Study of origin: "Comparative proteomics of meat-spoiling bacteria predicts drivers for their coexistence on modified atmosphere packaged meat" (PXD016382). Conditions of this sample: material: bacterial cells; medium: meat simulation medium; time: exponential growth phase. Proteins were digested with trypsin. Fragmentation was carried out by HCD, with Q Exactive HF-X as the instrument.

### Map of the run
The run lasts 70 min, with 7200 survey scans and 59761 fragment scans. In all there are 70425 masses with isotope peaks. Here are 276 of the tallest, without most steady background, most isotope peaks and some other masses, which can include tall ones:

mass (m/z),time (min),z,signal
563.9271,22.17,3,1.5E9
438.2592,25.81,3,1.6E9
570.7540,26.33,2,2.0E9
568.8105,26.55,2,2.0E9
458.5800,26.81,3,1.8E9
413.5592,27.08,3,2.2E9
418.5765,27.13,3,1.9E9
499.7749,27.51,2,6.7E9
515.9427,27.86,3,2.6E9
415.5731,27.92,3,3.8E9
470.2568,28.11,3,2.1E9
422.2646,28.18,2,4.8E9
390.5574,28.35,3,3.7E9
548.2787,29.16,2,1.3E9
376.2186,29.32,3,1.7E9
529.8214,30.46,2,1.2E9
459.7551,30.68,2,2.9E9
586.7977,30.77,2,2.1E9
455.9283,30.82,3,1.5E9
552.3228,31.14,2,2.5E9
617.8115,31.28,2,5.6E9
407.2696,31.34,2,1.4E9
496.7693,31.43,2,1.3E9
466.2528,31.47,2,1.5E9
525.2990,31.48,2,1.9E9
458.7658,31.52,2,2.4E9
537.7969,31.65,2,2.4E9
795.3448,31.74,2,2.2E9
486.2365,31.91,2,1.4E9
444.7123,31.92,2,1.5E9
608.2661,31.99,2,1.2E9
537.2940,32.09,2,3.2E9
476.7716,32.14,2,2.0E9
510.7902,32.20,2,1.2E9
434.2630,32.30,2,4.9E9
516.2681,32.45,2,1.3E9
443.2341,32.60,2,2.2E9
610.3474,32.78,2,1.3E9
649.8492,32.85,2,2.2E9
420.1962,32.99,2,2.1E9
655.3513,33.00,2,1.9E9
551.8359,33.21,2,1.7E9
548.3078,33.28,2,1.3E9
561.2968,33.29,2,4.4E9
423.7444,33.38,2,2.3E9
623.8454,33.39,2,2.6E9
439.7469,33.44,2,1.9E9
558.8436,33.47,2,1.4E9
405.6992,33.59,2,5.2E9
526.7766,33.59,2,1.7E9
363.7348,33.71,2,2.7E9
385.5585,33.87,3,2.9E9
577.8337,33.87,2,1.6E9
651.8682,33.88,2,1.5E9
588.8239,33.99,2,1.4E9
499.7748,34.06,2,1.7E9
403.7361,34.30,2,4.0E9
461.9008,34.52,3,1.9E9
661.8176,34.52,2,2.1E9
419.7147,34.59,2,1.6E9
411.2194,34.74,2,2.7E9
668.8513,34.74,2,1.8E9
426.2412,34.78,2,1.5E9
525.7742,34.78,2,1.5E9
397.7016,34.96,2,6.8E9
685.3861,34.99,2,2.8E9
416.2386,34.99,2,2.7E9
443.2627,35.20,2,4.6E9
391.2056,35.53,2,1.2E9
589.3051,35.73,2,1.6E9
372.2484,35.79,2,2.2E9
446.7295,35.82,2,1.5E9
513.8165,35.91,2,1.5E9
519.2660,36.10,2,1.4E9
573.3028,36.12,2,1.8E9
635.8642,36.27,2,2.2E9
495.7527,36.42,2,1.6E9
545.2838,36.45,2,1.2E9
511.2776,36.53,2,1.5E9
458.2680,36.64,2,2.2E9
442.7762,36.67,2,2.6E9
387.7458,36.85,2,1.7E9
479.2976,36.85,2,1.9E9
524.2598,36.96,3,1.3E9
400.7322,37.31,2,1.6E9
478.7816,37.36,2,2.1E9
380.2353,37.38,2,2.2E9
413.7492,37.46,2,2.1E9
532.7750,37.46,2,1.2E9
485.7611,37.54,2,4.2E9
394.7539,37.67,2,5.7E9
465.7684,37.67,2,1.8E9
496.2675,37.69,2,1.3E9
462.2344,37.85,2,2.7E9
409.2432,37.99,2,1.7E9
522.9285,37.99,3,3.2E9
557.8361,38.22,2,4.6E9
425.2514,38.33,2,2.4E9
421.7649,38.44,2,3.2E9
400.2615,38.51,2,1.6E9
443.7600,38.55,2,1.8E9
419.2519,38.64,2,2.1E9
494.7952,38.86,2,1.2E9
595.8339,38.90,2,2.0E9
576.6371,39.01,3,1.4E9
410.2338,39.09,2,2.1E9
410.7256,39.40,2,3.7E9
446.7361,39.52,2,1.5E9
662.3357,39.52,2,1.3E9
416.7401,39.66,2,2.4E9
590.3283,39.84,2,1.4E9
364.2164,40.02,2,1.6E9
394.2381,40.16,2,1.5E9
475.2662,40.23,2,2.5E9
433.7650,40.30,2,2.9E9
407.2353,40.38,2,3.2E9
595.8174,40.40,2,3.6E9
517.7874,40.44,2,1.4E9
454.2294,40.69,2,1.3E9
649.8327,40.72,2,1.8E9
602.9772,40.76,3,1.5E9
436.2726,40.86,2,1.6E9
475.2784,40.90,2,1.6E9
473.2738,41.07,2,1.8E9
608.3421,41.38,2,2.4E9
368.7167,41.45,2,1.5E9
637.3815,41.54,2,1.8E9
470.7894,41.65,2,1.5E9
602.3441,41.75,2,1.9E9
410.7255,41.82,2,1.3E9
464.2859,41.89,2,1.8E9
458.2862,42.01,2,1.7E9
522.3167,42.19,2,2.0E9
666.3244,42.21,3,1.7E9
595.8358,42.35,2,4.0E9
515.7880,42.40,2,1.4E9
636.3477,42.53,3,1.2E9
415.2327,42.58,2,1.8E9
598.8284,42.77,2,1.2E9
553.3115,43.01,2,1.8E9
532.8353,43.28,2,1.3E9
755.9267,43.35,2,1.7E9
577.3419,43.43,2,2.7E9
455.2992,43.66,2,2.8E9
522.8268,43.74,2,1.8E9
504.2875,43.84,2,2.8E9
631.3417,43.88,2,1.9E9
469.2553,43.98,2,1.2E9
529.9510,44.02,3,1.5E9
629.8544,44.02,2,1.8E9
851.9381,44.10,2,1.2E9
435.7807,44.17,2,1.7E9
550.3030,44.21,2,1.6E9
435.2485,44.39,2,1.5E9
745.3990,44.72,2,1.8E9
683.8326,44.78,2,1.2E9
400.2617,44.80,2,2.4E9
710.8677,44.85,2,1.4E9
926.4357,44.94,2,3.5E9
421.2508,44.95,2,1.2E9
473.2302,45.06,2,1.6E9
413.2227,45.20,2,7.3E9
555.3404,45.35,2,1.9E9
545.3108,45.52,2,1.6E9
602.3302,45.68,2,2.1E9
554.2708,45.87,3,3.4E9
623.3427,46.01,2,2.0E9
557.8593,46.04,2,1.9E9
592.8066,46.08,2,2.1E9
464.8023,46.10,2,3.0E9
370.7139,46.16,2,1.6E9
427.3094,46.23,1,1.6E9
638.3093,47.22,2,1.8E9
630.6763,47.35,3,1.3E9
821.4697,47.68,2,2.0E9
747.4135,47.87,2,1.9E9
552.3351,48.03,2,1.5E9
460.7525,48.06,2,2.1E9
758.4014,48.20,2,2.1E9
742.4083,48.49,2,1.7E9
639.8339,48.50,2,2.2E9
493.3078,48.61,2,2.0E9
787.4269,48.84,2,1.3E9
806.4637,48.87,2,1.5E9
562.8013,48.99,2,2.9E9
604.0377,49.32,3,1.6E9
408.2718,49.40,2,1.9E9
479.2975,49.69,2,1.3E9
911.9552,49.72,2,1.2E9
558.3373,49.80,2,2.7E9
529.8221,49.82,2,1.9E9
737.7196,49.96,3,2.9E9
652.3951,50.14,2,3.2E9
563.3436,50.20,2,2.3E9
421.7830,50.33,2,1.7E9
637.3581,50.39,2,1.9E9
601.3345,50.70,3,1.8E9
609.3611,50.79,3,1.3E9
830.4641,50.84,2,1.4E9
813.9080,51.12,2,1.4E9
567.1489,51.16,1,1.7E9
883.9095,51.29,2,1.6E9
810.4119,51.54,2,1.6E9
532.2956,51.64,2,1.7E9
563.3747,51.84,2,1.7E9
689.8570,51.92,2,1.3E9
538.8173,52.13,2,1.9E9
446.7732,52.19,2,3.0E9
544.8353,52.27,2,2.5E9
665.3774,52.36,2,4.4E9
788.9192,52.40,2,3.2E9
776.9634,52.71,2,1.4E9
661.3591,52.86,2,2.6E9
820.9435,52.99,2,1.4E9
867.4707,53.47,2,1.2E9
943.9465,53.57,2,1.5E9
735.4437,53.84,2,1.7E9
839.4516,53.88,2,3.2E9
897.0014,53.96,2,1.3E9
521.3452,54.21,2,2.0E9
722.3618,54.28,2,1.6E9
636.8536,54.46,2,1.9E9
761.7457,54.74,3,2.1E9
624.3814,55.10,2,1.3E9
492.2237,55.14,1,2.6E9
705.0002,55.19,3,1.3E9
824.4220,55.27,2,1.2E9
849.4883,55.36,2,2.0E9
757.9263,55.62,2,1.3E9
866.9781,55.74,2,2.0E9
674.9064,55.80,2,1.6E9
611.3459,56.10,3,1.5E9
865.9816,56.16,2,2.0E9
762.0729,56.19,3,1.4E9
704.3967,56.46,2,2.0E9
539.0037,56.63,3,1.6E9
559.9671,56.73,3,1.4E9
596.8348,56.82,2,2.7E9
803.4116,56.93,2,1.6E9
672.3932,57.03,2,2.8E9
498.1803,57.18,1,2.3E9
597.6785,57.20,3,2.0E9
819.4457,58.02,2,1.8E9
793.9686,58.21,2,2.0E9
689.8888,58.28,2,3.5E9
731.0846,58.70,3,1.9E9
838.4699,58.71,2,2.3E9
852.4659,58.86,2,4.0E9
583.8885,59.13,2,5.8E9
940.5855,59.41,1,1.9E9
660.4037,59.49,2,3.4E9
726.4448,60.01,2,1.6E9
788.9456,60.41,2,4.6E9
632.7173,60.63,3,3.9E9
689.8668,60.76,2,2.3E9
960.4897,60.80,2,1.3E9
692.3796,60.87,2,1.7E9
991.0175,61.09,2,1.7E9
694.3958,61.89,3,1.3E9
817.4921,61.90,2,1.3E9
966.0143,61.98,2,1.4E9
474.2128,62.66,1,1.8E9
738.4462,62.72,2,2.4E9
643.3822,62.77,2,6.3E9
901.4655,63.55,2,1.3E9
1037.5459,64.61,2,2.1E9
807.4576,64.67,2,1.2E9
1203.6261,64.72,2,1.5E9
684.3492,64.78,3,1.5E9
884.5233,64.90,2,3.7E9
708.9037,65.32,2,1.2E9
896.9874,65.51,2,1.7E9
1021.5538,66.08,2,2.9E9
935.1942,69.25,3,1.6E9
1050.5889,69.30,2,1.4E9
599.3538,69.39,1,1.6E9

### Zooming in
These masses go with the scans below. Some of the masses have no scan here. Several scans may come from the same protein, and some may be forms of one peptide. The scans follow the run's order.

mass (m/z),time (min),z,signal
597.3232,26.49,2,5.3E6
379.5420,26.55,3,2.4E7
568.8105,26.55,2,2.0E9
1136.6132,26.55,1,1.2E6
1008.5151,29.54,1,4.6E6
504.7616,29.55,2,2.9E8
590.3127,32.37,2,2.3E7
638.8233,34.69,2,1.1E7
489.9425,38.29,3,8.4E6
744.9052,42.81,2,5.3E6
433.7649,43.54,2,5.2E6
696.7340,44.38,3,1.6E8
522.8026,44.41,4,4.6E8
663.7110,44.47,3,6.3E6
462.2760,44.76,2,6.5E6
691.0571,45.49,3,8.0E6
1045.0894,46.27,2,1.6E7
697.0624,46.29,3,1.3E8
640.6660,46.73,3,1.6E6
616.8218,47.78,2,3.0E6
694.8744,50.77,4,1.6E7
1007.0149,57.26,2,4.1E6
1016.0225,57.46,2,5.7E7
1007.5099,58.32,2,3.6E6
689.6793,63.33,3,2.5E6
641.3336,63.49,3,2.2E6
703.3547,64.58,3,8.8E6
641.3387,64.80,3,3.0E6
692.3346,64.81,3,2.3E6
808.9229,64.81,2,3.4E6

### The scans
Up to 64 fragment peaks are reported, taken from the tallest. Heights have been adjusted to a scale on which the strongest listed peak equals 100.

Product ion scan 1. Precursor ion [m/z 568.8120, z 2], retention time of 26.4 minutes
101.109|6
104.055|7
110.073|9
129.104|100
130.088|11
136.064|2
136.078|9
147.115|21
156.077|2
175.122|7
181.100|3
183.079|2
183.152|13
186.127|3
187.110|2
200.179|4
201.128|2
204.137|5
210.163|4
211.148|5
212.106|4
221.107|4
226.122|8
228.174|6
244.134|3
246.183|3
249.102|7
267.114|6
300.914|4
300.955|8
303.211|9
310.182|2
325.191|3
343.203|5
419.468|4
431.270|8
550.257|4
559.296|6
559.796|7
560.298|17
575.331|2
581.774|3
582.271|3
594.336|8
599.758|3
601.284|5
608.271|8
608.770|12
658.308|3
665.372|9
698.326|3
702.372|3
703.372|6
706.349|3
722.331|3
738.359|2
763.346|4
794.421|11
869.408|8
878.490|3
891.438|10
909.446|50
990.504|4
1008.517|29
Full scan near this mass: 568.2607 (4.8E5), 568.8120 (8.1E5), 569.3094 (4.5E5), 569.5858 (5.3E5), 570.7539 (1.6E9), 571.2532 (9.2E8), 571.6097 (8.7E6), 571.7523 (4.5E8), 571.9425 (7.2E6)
Matched peaks: 147.12 y1 +K, 246.18 y2 +V, 303.21 y3 +G, 431.27 y5 +GA, 594.34 y6 +Y, 665.37 y7 +A, 794.42 y8 +E, 909.45 y9 +D, 1008.52 y10 +V, 228.17 b2 +KV, 343.20 b3 +D, 706.35 b6 +EAY, 891.44 b9 +GAG, 990.50 b10 +V, 129.10 y1-H2O, 130.09 y1-NH3, 210.16 b2-H2O, 211.15 b2-NH3, 325.19 b3-H2O, 101.11 a1, 200.18 a2, 560.30 parent-NH3 2+, 136.08 imm(Y)
Match: KVDEAYGAGVK
ID confidence: 0.99
Source protein: Phosphoglycerate kinase (pgk, A0A1D2KJJ8)

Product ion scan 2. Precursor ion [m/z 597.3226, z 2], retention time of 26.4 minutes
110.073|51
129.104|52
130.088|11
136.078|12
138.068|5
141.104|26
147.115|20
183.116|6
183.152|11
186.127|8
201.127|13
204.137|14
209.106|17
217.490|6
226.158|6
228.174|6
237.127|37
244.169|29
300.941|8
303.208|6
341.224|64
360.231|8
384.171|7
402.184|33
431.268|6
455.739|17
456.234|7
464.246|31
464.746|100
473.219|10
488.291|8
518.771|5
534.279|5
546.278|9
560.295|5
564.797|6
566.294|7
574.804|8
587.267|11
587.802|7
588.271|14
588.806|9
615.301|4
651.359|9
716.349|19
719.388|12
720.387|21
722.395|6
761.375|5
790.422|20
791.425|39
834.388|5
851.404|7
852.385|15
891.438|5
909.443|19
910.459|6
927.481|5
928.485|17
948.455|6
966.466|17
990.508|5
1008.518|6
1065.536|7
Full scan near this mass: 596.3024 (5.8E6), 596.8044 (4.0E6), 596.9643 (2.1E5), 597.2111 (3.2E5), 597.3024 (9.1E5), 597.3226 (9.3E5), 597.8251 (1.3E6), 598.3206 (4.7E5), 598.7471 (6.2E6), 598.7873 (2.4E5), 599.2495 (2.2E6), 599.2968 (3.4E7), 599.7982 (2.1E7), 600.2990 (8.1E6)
Matched peaks: no assignments
Match: unassigned

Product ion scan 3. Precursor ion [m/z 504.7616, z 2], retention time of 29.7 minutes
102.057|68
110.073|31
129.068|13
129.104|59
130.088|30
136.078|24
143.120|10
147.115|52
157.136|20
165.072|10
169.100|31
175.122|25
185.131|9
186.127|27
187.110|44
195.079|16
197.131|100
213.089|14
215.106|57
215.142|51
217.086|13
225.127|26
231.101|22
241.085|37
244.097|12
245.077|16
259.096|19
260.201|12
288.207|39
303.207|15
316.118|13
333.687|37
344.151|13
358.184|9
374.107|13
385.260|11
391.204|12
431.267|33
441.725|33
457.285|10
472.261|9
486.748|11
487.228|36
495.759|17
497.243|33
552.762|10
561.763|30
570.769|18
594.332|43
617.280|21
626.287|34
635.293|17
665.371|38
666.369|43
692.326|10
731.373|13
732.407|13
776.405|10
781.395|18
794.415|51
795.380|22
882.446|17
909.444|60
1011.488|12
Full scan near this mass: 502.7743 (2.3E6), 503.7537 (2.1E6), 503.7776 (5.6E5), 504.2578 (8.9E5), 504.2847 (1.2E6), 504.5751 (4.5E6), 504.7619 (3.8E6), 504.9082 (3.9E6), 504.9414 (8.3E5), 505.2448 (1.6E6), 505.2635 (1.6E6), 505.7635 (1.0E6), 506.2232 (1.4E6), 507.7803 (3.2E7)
Compared with scan 1, this peptide measures about 128.10 Da lighter. Recurring here: that scan's y1, y3, y5, y6, y7, y8 and y9. Shifted by that mass: that scan's b3 to 215.11 (b2 here).
Matched peaks: 147.12 y1 +K, 303.21 y3 +GV, 431.27 y5 +GA, 594.33 y6 +Y, 665.37 y7 +A, 794.42 y8 +E, 909.44 y9 +D, 215.11 b2 +VD, 344.15 b3 +E, 129.10 y1-H2O, 130.09 y1-NH3, 776.41 y8-H2O, 187.11 a2, 495.76 parent-H2O 2+, 316.12 internal DEA, 102.06 imm(E), 136.08 imm(Y)
Match: VDEAYGAGVK
ID confidence: 0.99
Source protein: Phosphoglycerate kinase (pgk, A0A1D2KJJ8)

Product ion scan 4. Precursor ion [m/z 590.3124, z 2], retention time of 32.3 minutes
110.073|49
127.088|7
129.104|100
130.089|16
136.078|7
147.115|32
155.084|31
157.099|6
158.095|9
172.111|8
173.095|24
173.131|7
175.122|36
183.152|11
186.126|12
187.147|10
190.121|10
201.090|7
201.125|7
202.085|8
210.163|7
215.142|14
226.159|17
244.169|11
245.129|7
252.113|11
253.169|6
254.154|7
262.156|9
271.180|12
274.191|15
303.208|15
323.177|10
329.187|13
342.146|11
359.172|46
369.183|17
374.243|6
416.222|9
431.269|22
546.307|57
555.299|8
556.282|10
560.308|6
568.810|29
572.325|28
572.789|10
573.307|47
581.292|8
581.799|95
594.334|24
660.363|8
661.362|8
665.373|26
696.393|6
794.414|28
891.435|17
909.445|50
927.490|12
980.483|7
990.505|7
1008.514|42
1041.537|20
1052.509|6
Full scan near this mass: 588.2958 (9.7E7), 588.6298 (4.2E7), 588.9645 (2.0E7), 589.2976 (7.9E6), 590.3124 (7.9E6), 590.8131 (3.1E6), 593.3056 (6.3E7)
Relative to scan 1, this peptide measures about 43.00 Da heavier. The peaks in common include scan 1's y1, y3, y5, y6, y7, y8, y9 and y10. Moved by the same mass: that scan's b2 to 271.18.
Matched peaks: 147.12 y1 +K, 303.21 y3 +GV, 374.24 y4 +A, 431.27 y5 +G, 594.33 y6 +Y, 665.37 y7 +A, 794.41 y8 +E, 909.45 y9 +D, 1008.51 y10 +V, 172.11 b1 +[Carbamyl]-K, 271.18 b2 +V, 129.10 y1-H2O, 130.09 y1-NH3, 891.44 y9-H2O, 990.51 y10-H2O, 253.17 b2-H2O, 254.15 b2-NH3, 369.18 b3-NH3, 581.80 parent-NH3 2+, 136.08 imm(Y)
Match: [Carbamyl]-KVDEAYGAGVK
ID confidence: 0.90
Source protein: Phosphoglycerate kinase (pgk, A0A1D2KJJ8)

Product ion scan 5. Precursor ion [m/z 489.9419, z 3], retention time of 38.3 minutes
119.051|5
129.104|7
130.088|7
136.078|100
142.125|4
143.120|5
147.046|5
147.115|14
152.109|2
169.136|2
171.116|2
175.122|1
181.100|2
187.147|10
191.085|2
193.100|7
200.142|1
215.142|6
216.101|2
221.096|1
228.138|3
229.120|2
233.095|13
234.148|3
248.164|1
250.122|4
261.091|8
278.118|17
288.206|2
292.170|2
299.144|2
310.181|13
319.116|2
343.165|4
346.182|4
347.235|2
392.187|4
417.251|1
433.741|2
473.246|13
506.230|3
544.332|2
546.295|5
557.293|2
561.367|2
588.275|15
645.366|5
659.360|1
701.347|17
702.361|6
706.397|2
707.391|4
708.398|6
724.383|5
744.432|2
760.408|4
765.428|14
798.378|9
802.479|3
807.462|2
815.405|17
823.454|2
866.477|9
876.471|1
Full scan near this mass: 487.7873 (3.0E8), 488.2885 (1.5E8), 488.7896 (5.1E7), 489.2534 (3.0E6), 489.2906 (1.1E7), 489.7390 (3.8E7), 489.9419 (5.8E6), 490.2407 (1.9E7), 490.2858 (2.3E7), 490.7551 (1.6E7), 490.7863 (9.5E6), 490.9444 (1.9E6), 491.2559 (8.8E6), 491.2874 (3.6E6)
Matched peaks: 175.12 y1 +R, 288.21 y2 +L, 417.25 y3 +E, 546.30 y4 +E, 645.37 y5 +V, 744.43 y6 +V, 171.12 b2 +LG, 724.38 b7, 823.45 b8 +V, 143.12 a2
Match: LGRPNGEVVEELR
ID confidence: 0.90
Source protein: Phosphoglycerate kinase (pgk, A0A1D2KJJ8)

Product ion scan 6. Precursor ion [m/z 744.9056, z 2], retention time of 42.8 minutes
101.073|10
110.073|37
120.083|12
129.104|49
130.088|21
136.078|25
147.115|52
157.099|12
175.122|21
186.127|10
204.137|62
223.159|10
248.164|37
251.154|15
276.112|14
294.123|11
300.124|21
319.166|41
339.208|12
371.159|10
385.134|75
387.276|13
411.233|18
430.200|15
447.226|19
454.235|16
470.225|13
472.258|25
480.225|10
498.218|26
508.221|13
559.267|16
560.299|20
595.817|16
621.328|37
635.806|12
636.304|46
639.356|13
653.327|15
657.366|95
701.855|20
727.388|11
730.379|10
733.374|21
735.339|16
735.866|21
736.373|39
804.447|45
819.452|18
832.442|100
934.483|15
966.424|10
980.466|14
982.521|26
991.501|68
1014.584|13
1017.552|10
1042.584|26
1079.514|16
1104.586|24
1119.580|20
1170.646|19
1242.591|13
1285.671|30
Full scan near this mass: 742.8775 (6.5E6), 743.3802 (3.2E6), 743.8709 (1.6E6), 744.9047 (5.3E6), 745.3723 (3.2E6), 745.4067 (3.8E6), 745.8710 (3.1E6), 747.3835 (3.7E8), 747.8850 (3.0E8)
Matched peaks: 147.12 y1 +K, 204.14 y2 +G, 319.17 y3 +D, 447.23 y4 +Q, 657.37 y6 +PL, 1017.55 y9 +FNV, 472.26 b4, 733.37 b6 +FN, 832.44 b7 +V, 1042.58 b9 +PL, 1170.65 b10 +Q, 1285.67 b11 +D, 129.10 y1-H2O, 130.09 y1-NH3, 186.13 y2-H2O, 430.20 y4-NH3, 639.36 y6-H2O, 804.45 a7, 1014.58 a9, 339.21 internal PLQ, 454.24 internal PLQD, 101.07 imm(Q), 120.08 imm(F)
Match: TRVDFNVPLQDGK
ID confidence: 0.99
Source protein: Phosphoglycerate kinase (pgk, A0A1D2KJJ8)

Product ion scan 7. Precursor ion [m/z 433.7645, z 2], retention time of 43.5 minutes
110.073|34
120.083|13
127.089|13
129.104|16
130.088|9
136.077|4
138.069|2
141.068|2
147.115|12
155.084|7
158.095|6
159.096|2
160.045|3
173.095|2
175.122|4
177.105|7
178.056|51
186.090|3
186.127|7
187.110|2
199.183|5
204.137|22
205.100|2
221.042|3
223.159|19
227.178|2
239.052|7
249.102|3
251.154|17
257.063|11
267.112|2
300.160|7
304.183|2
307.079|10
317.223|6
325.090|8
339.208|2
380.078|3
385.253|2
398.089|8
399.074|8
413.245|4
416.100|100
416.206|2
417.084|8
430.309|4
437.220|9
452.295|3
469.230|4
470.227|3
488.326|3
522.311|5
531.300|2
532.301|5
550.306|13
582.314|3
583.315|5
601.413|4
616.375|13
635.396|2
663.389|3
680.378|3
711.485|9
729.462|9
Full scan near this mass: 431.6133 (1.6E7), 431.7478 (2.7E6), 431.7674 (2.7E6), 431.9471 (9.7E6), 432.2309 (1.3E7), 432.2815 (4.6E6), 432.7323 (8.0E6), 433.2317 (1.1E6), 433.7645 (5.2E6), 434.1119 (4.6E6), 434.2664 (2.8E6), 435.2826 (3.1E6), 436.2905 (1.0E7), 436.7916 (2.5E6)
Matched peaks: 147.12 y1 +K, 204.14 y2 +G, 317.22 y3 +L, 430.31 y4 +L, 616.38 y6 +AD, 729.46 y7 +L, 251.15 b2 +HL, 437.22 b4 +AD, 550.31 b5 +L, 663.39 b6 +L, 129.10 y1-H2O, 130.09 y1-NH3, 186.13 y2-H2O, 187.11 y2-NH3, 304.18 b3-H2O, 532.30 b5-H2O, 223.16 a2, 522.31 a5, 635.40 a6, 300.16 internal LAD, 413.25 internal LADL, 110.07 imm(H)
Match: HLADLLGK
ID confidence: 0.98
Source protein: Phosphoglycerate kinase (pgk, A0A1D2KJJ8)

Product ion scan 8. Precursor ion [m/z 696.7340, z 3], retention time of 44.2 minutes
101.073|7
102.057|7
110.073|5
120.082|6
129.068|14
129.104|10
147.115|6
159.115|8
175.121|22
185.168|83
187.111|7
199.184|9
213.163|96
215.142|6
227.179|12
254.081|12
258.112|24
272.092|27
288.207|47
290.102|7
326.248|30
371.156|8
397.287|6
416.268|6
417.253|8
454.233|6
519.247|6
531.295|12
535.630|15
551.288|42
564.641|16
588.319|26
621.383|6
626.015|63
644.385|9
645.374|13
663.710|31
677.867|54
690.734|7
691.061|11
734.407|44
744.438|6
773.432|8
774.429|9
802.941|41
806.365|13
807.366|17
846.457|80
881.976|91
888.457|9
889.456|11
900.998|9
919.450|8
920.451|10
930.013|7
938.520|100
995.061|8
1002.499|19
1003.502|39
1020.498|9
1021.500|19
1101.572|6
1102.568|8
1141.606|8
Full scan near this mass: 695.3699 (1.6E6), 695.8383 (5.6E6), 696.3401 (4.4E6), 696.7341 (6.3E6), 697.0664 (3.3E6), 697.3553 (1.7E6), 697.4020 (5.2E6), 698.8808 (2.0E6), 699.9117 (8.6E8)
Compared with scan 5, this peptide measures about 620.38 Da heavier. The peaks in common include that scan's y1, y2, y3 and y6.
Matched peaks: 175.12 y1 +R, 288.21 y2 +L, 417.25 y3 +E, 744.44 y6 +VVE, 1141.61 y10, 677.87 y12 2+ +GR, 734.41 y13 2+ +L, 802.94 y14 2+ +H, 846.46 y15 2+ +S, 881.98 y16 2+ +A, 588.32 y16 3+, 938.52 y17 2+ +L, 626.02 y17 3+, 995.06 y18 2+ +L, 663.71 y18 3+, 213.16 b2 +VL, 326.25 b3 +L, 397.29 b4 +A, 621.38 b6 +SH, 901.00 b17 2+, 930.01 y17-NH3 2+, 185.17 a2, 690.73 parent-H2O 3+, 691.06 parent-NH3 3+, 199.18 internal LL-CO, 227.18 internal LL, 102.06 imm(E), 110.07 imm(H)
Match: VLLASHLGRPNGEVVEELR
ID confidence: 0.99
Source protein: Phosphoglycerate kinase (pgk, A0A1D2KJJ8)
Another precursor seems to contribute: DSSVNDEIDQLR (2+, m/z 695.84): 290.10 b3, 416.27 y3, 531.30 y4, 644.39 y5, 773.43 y6, 888.46 y7, 1002.50 y8, 1101.57 y9

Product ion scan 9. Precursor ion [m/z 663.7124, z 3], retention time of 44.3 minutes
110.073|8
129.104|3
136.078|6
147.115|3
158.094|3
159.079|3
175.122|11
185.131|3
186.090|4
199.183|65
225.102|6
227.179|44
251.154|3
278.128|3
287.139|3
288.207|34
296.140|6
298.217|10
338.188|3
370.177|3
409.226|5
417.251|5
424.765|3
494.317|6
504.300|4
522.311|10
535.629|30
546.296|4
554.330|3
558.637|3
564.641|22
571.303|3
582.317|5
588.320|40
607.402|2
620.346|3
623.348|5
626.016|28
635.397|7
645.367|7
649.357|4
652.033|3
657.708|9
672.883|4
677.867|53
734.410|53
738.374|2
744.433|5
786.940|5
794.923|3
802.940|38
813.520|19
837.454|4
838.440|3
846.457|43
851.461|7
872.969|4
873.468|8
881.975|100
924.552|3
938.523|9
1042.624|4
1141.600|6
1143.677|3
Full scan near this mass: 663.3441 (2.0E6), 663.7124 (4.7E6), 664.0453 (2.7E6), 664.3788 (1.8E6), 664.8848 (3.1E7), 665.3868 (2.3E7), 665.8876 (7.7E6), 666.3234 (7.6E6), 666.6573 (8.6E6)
Compared with scan 8, the neutral mass is about 99.06 Da lighter. Recurring here: that scan's y12 2+, y13 2+, y14 2+, y15 2+, y16 2+, y16 3+, y17 2+ and y17 3+. Shifted by that mass, divided by the ion's charge: that scan's b3 to 227.18 (b2 here), b4 to 298.22 (b3 here), b6 to 522.31 (b5 here), b17 2+ to 851.46 (b16 2+ here).
Matched peaks: 175.12 y1 +R, 288.21 y2 +L, 417.25 y3 +E, 546.30 y4 +E, 645.37 y5 +V, 744.43 y6 +V, 1141.60 y10, 571.30 y10 2+, 649.36 y11 2+ +R, 677.87 y12 2+ +G, 734.41 y13 2+ +L, 802.94 y14 2+ +H, 846.46 y15 2+ +S, 564.64 y15 3+, 881.98 y16 2+ +A, 588.32 y16 3+, 938.52 y17 2+ +L, 626.02 y17 3+, 227.18 b2 +LL, 298.22 b3 +A, 522.31 b5 +SH, 635.40 b6 +L, 424.77 b8 2+ +GR, 623.35 b12 2+, 672.88 b13 2+ +V, 786.94 b15 2+ +VE, 851.46 b16 2+ +E, 158.09 y1-NH3, 837.45 y15-H2O 2+, 872.97 y16-H2O 2+, 504.30 b5-H2O, 199.18 a2, 494.32 a5, 607.40 a6, 657.71 parent-H2O 3+, 159.08 internal AS, 185.13 internal LA, 225.10 internal SH, 251.15 internal HL, 278.13 internal ASH-H2O, 296.14 internal ASH, 338.19 internal SHL, 409.23 internal LASH, 110.07 imm(H)
Match: LLASHLGRPNGEVVEELR
ID confidence: 0.99
Source protein: Phosphoglycerate kinase (pgk, A0A1D2KJJ8)

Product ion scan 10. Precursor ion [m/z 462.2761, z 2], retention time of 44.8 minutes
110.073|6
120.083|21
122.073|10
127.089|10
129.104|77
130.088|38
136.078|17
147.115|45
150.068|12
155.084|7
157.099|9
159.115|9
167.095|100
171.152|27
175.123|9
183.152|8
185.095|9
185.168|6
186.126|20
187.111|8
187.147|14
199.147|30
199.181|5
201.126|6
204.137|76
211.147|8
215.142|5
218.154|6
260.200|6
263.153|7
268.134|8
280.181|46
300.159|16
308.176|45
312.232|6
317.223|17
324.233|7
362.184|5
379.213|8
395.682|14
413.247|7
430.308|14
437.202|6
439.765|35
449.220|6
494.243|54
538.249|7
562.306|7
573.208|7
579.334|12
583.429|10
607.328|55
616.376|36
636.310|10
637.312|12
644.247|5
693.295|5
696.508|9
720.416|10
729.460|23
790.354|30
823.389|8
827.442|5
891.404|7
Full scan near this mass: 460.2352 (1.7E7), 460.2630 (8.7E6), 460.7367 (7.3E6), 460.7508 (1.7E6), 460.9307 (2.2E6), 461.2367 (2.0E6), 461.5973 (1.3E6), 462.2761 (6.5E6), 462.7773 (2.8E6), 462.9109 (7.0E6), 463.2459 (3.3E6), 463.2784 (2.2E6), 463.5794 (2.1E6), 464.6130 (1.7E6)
Relative to scan 7, this peptide measures about 57.02 Da heavier. Shared peaks include scan 7's y1, y2, y3, y4, y6 and y7. Moved by the same mass: that scan's b2 to 308.18, b4 to 494.24, b5 to 607.33, b6 to 720.42.
Matched peaks: 147.12 y1 +K, 204.14 y2 +G, 317.22 y3 +L, 430.31 y4 +L, 616.38 y6 +AD, 729.46 y7 +L, 308.18 b2 +H[Carbamidomethyl]L, 379.21 b3 +A, 494.24 b4 +D, 607.33 b5 +L, 720.42 b6 +L, 129.10 y1-H2O, 130.09 y1-NH3, 186.13 y2-H2O, 187.11 y2-NH3, 167.10 a1, 280.18 a2, 579.33 a5, 300.16 internal LAD, 413.25 internal LADL, 110.07 imm(H)
Match: H[Carbamidomethyl]LADLLGK
ID confidence: 0.50
Lower-ranked matches: [Carbamidomethyl]-HLADLLGK [0.35]
Source protein: Phosphoglycerate kinase (pgk, A0A1D2KJJ8)

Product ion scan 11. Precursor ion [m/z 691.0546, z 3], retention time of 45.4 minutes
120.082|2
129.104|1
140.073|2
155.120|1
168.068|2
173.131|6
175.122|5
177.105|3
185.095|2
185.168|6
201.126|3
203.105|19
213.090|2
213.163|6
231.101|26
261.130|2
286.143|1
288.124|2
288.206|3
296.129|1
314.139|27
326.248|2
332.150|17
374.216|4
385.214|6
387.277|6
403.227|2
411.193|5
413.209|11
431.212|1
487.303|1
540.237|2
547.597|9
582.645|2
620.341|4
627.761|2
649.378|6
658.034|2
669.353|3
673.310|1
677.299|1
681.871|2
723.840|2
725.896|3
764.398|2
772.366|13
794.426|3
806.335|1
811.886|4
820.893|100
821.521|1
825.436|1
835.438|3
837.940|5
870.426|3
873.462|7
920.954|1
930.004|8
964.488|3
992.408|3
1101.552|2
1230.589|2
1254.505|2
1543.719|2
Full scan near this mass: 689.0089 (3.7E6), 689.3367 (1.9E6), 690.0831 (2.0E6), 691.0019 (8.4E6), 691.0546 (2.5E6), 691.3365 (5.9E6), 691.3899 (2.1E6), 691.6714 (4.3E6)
Matched peaks: 175.12 y1 +R, 288.21 y2 +L, 669.35 y12 2+, 725.90 y13 2+ +L, 794.43 y14 2+ +H, 837.94 y15 2+ +S, 582.65 y16 3+ +A, 930.00 y17 2+ +L, 620.34 y17 3+, 658.03 y18 3+ +L, 213.16 b2 +VL, 326.25 b3 +L, 185.17 a2
Match: VLLASHLGRPN[Ammonia-loss]GEVVEELR
ID confidence: 0.35
Source protein: Phosphoglycerate kinase (pgk, A0A1D2KJJ8), if the peptide is right

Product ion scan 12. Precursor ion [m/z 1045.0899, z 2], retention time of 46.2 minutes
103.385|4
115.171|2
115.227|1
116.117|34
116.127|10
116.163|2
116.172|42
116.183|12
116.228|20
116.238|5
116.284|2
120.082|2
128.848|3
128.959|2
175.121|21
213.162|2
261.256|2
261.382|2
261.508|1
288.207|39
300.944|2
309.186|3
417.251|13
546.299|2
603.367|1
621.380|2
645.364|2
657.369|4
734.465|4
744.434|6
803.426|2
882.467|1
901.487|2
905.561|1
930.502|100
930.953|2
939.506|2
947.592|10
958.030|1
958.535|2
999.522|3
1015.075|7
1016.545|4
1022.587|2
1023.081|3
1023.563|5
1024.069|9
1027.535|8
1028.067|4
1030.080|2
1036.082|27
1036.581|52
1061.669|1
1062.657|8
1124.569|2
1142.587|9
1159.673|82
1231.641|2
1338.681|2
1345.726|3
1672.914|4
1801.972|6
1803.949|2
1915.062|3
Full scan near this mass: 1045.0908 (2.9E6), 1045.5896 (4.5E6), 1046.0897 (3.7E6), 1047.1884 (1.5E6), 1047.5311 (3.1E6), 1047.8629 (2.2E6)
Against scan 8, the neutral mass is about 0.99 Da heavier. The peaks in common include scan 8's b2, b6, y1, y2, y3 and y6. Moved by the same mass, divided by the ion's charge: scan 8's b17 2+ to 901.49, y10 to 1142.59, y14 2+ to 803.43, y16 2+ to 882.47.
Matched peaks: 175.12 y1 +R, 288.21 y2 +L, 417.25 y3 +E, 546.30 y4 +E, 645.36 y5 +V, 744.43 y6 +V, 930.50 y8 +GE, 1142.59 y10 +PN[Deamidated], 803.43 y14 2+, 882.47 y16 2+ +AS, 213.16 b2 +VL, 621.38 b6, 734.47 b7 +L, 947.59 b9 +GR, 1159.67 b11 +PN[Deamidated], 1672.91 b16, 1801.97 b17 +E, 901.49 b17 2+, 1915.06 b18 +L, 958.03 b18 2+, 1124.57 y10-H2O, 1338.68 y12-NH3, 603.37 b6-H2O, 1036.08 parent-H2O 2+, 1036.58 parent-NH3 2+, 958.54 b18 2+ isotope
Match: VLLASHLGRPN[Deamidated]GEVVEELR
ID confidence: 0.99
Source protein: Phosphoglycerate kinase (pgk, A0A1D2KJJ8)

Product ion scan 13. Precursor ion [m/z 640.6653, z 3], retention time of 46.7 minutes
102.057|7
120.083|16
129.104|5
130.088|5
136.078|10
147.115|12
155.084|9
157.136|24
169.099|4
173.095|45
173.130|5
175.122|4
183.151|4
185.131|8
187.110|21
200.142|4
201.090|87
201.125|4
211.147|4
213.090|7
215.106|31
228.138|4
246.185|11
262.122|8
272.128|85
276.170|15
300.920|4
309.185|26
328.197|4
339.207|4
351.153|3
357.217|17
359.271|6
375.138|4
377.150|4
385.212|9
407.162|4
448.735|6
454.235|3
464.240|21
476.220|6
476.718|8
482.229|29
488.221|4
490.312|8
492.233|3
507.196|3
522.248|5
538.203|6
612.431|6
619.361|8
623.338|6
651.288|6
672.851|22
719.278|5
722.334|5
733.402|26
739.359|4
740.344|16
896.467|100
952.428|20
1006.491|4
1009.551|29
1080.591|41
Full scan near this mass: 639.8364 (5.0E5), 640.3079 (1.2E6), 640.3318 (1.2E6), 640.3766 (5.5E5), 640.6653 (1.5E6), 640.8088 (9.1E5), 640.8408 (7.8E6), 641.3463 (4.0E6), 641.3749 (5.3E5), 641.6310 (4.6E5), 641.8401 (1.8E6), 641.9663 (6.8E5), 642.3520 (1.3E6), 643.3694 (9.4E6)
Matched peaks: 175.12 y1 +R, 276.17 y2 +T, 1006.49 y9, 672.85 y12 2+ +PLQ, 215.11 b2 +VD, 476.22 b4 +FN, 488.22 y4-H2O, 896.47 b8-NH3, 187.11 a2, 339.21 internal PLQ, 377.15 internal DFN, 454.24 internal PLQD, 120.08 imm(F)
Match: VDFNVPLQDGKISDDTR isolated at M+1
ID confidence: 0.60
Source protein: Phosphoglycerate kinase (pgk, A0A1D2KJJ8), if the peptide is right

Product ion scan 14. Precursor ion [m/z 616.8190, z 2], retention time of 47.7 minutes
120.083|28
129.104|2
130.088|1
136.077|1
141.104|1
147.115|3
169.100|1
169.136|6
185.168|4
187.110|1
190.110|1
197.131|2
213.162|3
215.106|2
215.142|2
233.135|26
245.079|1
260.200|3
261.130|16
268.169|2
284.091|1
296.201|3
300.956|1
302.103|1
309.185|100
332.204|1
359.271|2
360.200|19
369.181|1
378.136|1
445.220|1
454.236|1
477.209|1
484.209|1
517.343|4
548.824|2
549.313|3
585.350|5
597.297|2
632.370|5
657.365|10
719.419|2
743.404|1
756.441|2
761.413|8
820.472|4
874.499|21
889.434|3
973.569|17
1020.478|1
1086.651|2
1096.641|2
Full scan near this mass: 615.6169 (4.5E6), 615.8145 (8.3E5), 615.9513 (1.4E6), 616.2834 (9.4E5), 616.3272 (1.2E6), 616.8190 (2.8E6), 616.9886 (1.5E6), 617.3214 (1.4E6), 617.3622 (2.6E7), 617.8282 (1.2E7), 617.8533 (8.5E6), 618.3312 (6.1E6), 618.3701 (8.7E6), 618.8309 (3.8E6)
Matched peaks: no assignments
Match: unassigned

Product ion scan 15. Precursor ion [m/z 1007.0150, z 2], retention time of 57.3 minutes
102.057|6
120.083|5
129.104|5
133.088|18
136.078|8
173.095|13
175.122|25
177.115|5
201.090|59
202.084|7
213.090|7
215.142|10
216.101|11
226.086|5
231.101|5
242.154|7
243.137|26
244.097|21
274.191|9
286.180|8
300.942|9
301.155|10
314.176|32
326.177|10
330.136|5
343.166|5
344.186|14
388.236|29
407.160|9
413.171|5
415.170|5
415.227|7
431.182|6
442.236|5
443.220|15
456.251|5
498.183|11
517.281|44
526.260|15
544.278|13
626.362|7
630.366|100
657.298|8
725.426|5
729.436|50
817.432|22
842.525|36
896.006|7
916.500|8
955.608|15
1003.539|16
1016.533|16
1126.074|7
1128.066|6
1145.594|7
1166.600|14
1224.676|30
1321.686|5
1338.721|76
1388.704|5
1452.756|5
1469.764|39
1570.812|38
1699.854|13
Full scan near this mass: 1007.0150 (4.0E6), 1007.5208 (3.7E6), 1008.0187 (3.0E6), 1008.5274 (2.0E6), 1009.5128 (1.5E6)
Matched peaks: 175.12 y1 +R, 274.19 y2 +V, 388.24 y3 +N, 517.28 y4 +E, 630.37 y5 +L, 729.44 y6 +V, 842.53 y7 +L, 955.61 y8 +I, 1224.68 y11 +D[Dehydrated]GD, 1338.72 y12 +N, 1469.76 y13 +M, 1570.81 y14 +T, 1699.85 y15 +E, 201.09 b2 +AE, 314.18 b3 +I, 443.22 b4 +E, 1321.69 y12-NH3, 526.26 b5-H2O, 657.30 b6-H2O, 173.10 a2, 286.18 a3, 415.23 a4, 213.09 internal ET-H2O, 215.14 internal EI-CO, 216.10 internal EN-CO, 226.09 internal EN-H2O, 231.10 internal ET, 243.14 internal EI, 244.10 internal EN, 326.18 internal IET-H2O, 343.17 internal ENV, 344.19 internal IET, 456.25 internal VLEN, 102.06 imm(E)
Match: AEIETMND[Dehydrated]GDILVLENVR
ID confidence: 0.45
Lower-ranked matches: AEIETMNDGD[Dehydrated]ILVLENVR [0.45]
Source protein: Phosphoglycerate kinase (pgk, A0A1D2KJJ8)

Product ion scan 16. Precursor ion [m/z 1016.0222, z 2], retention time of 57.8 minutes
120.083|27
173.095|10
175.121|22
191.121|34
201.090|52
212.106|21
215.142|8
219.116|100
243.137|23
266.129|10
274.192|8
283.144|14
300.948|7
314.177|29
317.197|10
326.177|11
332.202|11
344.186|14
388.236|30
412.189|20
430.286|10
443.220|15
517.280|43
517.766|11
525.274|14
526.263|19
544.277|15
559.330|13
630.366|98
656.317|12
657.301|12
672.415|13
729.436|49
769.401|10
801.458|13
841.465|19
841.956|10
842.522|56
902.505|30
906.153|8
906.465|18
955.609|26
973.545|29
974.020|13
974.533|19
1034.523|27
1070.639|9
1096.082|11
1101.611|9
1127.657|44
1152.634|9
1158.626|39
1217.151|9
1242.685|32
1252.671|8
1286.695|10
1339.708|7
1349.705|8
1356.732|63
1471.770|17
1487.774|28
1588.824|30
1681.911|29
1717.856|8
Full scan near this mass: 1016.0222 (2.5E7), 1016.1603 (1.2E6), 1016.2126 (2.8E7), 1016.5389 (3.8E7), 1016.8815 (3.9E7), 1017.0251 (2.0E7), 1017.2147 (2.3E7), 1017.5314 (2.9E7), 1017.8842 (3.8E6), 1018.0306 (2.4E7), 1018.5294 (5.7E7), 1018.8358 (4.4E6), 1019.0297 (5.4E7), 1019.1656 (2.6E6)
Matched peaks: 175.12 y1 +R, 274.19 y2 +V, 388.24 y3 +N, 517.28 y4 +E, 630.37 y5 +L, 729.44 y6 +V, 842.52 y7 +L, 955.61 y8 +I, 1070.64 y9 +D, 1127.66 y10 +G, 1242.69 y11 +D, 1356.73 y12 +N, 1487.77 y13 +M, 1588.82 y14 +T, 1717.86 y15 +E, 201.09 b2 +AE, 314.18 b3 +I, 443.22 b4 +E, 1339.71 y12-NH3, 526.26 b5-H2O, 657.30 b6-H2O, 173.10 a2, 215.14 internal EI-CO, 243.14 internal EI, 326.18 internal IET-H2O, 344.19 internal IET
Match: AEIETMNDGDILVLENVR
ID confidence: 0.99
Source protein: Phosphoglycerate kinase (pgk, A0A1D2KJJ8)

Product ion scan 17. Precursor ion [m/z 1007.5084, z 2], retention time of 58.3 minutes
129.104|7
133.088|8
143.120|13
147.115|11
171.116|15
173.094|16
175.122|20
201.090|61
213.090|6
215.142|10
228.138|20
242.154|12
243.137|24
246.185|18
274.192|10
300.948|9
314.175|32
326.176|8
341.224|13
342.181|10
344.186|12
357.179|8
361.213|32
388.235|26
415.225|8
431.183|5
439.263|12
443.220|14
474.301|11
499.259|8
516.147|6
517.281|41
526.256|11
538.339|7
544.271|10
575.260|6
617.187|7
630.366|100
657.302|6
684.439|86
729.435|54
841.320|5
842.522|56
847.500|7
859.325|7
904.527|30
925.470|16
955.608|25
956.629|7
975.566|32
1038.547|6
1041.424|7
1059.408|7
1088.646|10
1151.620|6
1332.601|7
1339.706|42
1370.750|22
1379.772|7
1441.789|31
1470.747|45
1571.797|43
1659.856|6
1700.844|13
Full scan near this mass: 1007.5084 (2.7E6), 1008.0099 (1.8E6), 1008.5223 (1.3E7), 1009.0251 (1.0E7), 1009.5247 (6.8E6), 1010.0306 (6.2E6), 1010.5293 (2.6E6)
Against scan 16, this peptide measures about 17.03 Da lighter. Shared peaks include scan 16's y1, y2, y3, y4, y5, y6, y7 and y8. Shifted by that mass: scan 16's y12 to 1339.71, y13 to 1470.75, y14 to 1571.80, y15 to 1700.84.
Matched peaks: 175.12 y1 +R, 274.19 y2 +V, 388.24 y3 +N, 517.28 y4 +E, 630.37 y5 +L, 729.44 y6 +V, 842.52 y7 +L, 955.61 y8 +I, 1339.71 y12, 1470.75 y13 +M, 1571.80 y14 +T, 1700.84 y15 +E, 201.09 b2 +AE, 314.18 b3 +I, 443.22 b4 +E, 544.27 b5 +T, 1059.41 b10, 526.26 b5-H2O, 657.30 b6-H2O, 173.09 a2, 415.23 a4, 215.14 internal EI-CO, 243.14 internal EI, 326.18 internal IET-H2O, 344.19 internal IET, 357.18 internal LEN
Match: AEIETMN[Ammonia-loss]DGDILVLENVR
ID confidence: 0.70
Source protein: Phosphoglycerate kinase (pgk, A0A1D2KJJ8), if the peptide is right

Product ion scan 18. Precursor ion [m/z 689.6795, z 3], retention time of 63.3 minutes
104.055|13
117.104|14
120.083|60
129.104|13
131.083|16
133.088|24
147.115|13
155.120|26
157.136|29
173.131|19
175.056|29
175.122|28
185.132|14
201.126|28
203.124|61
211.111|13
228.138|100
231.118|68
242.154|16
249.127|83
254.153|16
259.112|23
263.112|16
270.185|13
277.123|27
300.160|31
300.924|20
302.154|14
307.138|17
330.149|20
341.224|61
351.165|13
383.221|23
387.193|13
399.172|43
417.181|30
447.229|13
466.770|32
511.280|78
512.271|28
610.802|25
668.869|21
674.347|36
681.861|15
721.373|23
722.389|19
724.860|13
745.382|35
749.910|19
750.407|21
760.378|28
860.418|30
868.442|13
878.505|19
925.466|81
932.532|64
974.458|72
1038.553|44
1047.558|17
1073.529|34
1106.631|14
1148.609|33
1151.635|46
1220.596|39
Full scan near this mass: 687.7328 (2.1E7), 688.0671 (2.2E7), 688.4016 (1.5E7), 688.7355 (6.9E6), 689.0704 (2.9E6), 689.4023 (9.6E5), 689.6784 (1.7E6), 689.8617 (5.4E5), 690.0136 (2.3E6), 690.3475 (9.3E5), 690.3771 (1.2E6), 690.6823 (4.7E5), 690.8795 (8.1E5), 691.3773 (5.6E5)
Matched peaks: no assignments
Match: no peptide assigned

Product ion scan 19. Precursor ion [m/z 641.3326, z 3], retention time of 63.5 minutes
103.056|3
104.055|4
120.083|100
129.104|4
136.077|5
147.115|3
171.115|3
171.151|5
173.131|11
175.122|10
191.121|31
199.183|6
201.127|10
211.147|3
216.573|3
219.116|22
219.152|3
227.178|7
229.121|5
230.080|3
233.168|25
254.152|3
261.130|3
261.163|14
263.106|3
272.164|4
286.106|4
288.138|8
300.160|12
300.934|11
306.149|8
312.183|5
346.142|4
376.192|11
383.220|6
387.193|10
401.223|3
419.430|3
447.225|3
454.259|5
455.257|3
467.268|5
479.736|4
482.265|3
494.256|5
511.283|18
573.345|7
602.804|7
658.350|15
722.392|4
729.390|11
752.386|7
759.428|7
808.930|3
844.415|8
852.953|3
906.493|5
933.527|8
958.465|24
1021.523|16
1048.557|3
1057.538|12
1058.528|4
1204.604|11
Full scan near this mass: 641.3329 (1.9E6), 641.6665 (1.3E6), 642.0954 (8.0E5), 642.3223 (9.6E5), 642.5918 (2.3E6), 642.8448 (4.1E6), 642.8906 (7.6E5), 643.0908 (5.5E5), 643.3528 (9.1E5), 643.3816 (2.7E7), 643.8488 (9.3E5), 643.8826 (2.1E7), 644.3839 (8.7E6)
Matched peaks: 175.12 y1 +R, 312.18 y2 +H, 383.22 y3 +A, 454.26 y4 +A, 511.28 y5 +G, 658.35 y6 +F, 729.39 y7 +A, 844.42 y8 +D, 958.47 y9 +N, 479.74 y9 2+, 1057.54 y10 +V, 1204.60 y11 +F, 602.80 y11 2+, 752.39 y14 2+ +ADI, 808.93 y15 2+ +L, 219.12 b2 +FA, 306.15 b3 +S, 494.26 y5-NH3, 288.14 b3-H2O, 401.22 b4-H2O, 191.12 a2, 173.13 internal SL-CO, 201.13 internal SL, 229.12 internal DI, 230.08 internal ND, 233.17 internal IF-CO, 254.15 internal ASL-H2O, 261.16 internal IF, 272.16 internal ASL, 300.16 internal LAD, 376.19 internal DIF, 387.19 internal SLAD, 120.08 imm(F)
Match: FASLADIFVNDAFGAAHR
ID confidence: 0.99
Source protein: Phosphoglycerate kinase (pgk, A0A1D2KJJ8)

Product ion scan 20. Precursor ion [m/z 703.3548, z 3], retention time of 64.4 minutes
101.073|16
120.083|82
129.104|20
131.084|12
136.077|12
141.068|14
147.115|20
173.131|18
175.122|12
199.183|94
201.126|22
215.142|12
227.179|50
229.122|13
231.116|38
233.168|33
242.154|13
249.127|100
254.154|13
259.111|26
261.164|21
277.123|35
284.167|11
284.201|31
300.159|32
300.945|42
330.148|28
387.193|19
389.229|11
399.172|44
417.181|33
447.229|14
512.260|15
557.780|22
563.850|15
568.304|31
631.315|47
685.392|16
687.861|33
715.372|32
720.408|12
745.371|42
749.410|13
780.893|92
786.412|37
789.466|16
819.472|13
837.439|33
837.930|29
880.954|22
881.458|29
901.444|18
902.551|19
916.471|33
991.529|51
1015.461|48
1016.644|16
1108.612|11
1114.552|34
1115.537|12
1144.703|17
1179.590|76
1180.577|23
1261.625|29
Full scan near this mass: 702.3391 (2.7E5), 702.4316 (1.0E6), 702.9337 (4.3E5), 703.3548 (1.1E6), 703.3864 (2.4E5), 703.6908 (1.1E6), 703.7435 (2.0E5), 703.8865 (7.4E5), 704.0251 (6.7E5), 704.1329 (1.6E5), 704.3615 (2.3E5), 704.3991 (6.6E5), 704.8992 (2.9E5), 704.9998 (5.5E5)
Matched peaks: 175.12 y1 +R, 568.30 y5, 715.37 y6 +F, 786.41 y7 +A, 901.44 y8 +D, 1114.55 y10 +VN, 557.78 y10 2+, 1261.63 y11 +F, 631.32 y11 2+, 687.86 y12 2+ +I, 745.37 y13 2+ +D, 780.89 y14 2+ +A, 837.44 y15 2+ +L, 880.95 y16 2+ +S, 916.47 y17 2+ +A, 277.12 b2 +EF, 259.11 b2-H2O, 330.15 b3-H2O, 417.18 b4-H2O, 249.13 a2, 173.13 internal SL-CO, 201.13 internal SL, 229.12 internal DI, 233.17 internal IF-CO, 261.16 internal IF, 300.16 internal LAD, 387.19 internal SLAD, 447.23 internal ADIF, 120.08 imm(F), 881.46 y16 2+ isotope
Match: EFASLADIFVNDAFGAAH[Carbamidomethyl]R
ID confidence: 0.70
Source protein: Phosphoglycerate kinase (pgk, A0A1D2KJJ8), if the peptide is right

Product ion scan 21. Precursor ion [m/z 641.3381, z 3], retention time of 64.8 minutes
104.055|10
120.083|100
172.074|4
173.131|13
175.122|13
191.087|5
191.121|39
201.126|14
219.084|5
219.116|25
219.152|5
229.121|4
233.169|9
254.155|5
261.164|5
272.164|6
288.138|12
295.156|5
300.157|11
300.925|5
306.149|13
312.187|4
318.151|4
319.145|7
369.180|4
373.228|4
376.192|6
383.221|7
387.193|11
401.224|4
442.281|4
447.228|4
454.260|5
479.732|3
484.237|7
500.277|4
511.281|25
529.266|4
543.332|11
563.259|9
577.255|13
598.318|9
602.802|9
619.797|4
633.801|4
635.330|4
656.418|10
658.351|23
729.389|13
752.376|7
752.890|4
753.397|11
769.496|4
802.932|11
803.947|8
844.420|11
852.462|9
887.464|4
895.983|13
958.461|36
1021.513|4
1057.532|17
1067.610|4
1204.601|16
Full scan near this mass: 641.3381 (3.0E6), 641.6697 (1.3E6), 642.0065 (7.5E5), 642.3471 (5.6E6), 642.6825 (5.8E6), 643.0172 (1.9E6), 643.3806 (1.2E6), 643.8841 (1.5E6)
The same precursor as scan 19. The peaks in common include that scan's y7, y8, y9, y9 2+, y10, y11, y11 2+ and y14 2+.
Matched peaks: 175.12 y1 +R, 312.19 y2 +H, 383.22 y3 +A, 454.26 y4 +A, 511.28 y5 +G, 658.35 y6 +F, 729.39 y7 +A, 844.42 y8 +D, 958.46 y9 +N, 479.73 y9 2+, 1057.53 y10 +V, 529.27 y10 2+, 1204.60 y11 +F, 602.80 y11 2+, 752.38 y14 2+ +ADI, 219.12 b2 +FA, 306.15 b3 +S, 295.16 y2-NH3, 288.14 b3-H2O, 401.22 b4-H2O, 191.12 a2, 635.33 parent-H2O 3+, 173.13 internal SL-CO, 201.13 internal SL, 229.12 internal DI, 233.17 internal IF-CO, 254.16 internal ASL-H2O, 261.16 internal IF, 272.16 internal ASL, 300.16 internal LAD, 376.19 internal DIF, 387.19 internal SLAD, 447.23 internal ADIF, 120.08 imm(F)
Match: FASLADIFVNDAFGAAHR
ID confidence: 0.90
Source protein: Phosphoglycerate kinase (pgk, A0A1D2KJJ8)

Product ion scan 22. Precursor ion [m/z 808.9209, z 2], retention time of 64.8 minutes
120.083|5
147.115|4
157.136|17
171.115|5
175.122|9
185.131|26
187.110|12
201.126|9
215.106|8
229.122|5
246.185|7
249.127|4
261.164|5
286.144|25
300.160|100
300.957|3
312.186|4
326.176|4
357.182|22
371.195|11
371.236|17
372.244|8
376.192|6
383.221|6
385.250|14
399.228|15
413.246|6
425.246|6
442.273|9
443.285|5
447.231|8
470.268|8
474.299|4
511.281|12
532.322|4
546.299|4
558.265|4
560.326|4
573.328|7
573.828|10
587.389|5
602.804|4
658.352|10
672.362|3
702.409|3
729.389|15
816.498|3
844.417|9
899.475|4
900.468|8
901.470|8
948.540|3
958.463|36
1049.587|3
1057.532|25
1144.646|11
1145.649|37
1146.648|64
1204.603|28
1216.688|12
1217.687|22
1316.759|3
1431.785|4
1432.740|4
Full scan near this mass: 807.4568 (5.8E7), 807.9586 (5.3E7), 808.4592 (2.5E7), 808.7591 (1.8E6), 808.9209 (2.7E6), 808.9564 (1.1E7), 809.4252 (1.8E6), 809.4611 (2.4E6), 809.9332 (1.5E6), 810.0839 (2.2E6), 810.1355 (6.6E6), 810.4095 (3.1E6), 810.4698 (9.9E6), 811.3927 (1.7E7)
Relative to scan 19, the neutral mass is about 305.15 Da lighter. Recurring here: that scan's y5, y6, y7, y8, y9, y10, y11 and y11 2+.
Matched peaks: 175.12 y1 +R, 312.19 y2 +H, 383.22 y3 +A, 511.28 y5 +GA, 658.35 y6 +F, 729.39 y7 +A, 844.42 y8 +D, 958.46 y9 +N, 1057.53 y10 +V, 1204.60 y11 +F, 602.80 y11 2+, 185.13 b2 +LA, 300.16 b3 +D, 413.25 b4 +I, 157.14 a2, 385.25 a4, 201.13 internal DI-CO, 229.12 internal DI, 261.16 internal IF, 376.19 internal DIF, 447.23 internal ADIF, 120.08 imm(F)
Match: LADIFVNDAFGAAHR
ID confidence: 0.99
Source protein: Phosphoglycerate kinase (pgk, A0A1D2KJJ8)

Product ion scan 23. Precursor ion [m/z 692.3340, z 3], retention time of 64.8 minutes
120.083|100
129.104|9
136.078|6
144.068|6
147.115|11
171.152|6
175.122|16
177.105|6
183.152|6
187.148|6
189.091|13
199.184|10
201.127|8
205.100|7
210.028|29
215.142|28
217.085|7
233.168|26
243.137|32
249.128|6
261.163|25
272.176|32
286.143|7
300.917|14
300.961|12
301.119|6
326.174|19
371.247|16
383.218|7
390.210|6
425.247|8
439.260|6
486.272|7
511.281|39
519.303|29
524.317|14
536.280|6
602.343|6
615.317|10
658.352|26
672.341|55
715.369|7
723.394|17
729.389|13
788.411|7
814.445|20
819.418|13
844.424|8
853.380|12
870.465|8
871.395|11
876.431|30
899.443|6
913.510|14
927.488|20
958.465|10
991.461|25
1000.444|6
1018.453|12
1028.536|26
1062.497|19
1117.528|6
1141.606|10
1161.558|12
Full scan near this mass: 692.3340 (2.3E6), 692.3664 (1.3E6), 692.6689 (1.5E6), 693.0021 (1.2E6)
Matched peaks: 175.12 y1 +R, 383.22 y3 +AH, 511.28 y5 +GA, 658.35 y6 +F, 729.39 y7 +A, 844.42 y8 +D, 958.47 y9 +N, 871.40 b8, 1018.45 b9 +F, 1117.53 b10 +V, 853.38 b8-H2O, 1000.44 b9-H2O, 249.13 a2, 301.12 internal NDA, 120.08 imm(F)
Match: EFASLADIFVNDAFGAAHR + an aluminium ion in place of three protons (+23.958 Da) (site open)
ID confidence: 0.40
Source protein: Phosphoglycerate kinase (pgk, A0A1D2KJJ8), if the peptide is right

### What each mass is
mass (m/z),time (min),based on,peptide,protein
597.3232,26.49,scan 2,no label,-
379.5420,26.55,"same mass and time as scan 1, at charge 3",KVDEAYGAGVK,pgk
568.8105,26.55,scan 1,KVDEAYGAGVK,pgk
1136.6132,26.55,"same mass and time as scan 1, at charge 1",KVDEAYGAGVK,pgk
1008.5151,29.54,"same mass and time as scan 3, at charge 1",VDEAYGAGVK,pgk
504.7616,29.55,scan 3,VDEAYGAGVK,pgk
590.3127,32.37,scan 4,[Carbamyl]-KVDEAYGAGVK,pgk
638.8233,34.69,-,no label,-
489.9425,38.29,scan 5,LGRPNGEVVEELR,pgk
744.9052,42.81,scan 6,TRVDFNVPLQDGK,pgk
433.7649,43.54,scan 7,HLADLLGK,pgk
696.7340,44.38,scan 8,VLLASHLGRPNGEVVEELR,pgk
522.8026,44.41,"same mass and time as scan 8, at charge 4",VLLASHLGRPNGEVVEELR,pgk
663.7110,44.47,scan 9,LLASHLGRPNGEVVEELR,pgk
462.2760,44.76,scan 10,H[Carbamidomethyl]LADLLGK (site uncertain),pgk
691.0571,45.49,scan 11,VLLASHLGRPN[Ammonia-loss]GEVVEELR (only a guess),"pgk, if the peptide is right"
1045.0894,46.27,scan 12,VLLASHLGRPN[Deamidated]GEVVEELR,pgk
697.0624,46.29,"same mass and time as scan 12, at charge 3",VLLASHLGRPN[Deamidated]GEVVEELR,pgk
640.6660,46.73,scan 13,VDFNVPLQDGKISDDTR isolated at M+1 (uncertain),"pgk, if the peptide is right"
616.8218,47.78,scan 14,no label,-
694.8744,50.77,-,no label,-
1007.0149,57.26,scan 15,AEIETMND[Dehydrated]GDILVLENVR (site uncertain),pgk
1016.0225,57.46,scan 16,AEIETMNDGDILVLENVR,pgk
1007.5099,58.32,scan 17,AEIETMN[Ammonia-loss]DGDILVLENVR (uncertain),"pgk, if the peptide is right"
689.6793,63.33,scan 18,no label,-
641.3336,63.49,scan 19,FASLADIFVNDAFGAAHR,pgk
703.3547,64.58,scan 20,EFASLADIFVNDAFGAAH[Carbamidomethyl]R (uncertain),"pgk, if the peptide is right"
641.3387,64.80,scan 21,FASLADIFVNDAFGAAHR,pgk
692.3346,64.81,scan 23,"EFASLADIFVNDAFGAAHR and an aluminium ion in place of three protons (+23.958 Da), position not fixed by the fragments (only a guess)","pgk, if the peptide is right"
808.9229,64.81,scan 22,LADIFVNDAFGAAHR,pgk

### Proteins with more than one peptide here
- Scans 1, 3, 4, 5, 6, 7, 8, 9, 10, 12, 15, 16, 19, 21 and 22: 10 peptides of Phosphoglycerate kinase (pgk, A0A1D2KJJ8). These scans cover residues 18-30, 54-72, 79-86, 90-118 and 134-151 of its 393 residues. Scans 11, 13, 17, 20 and 23 may belong here too.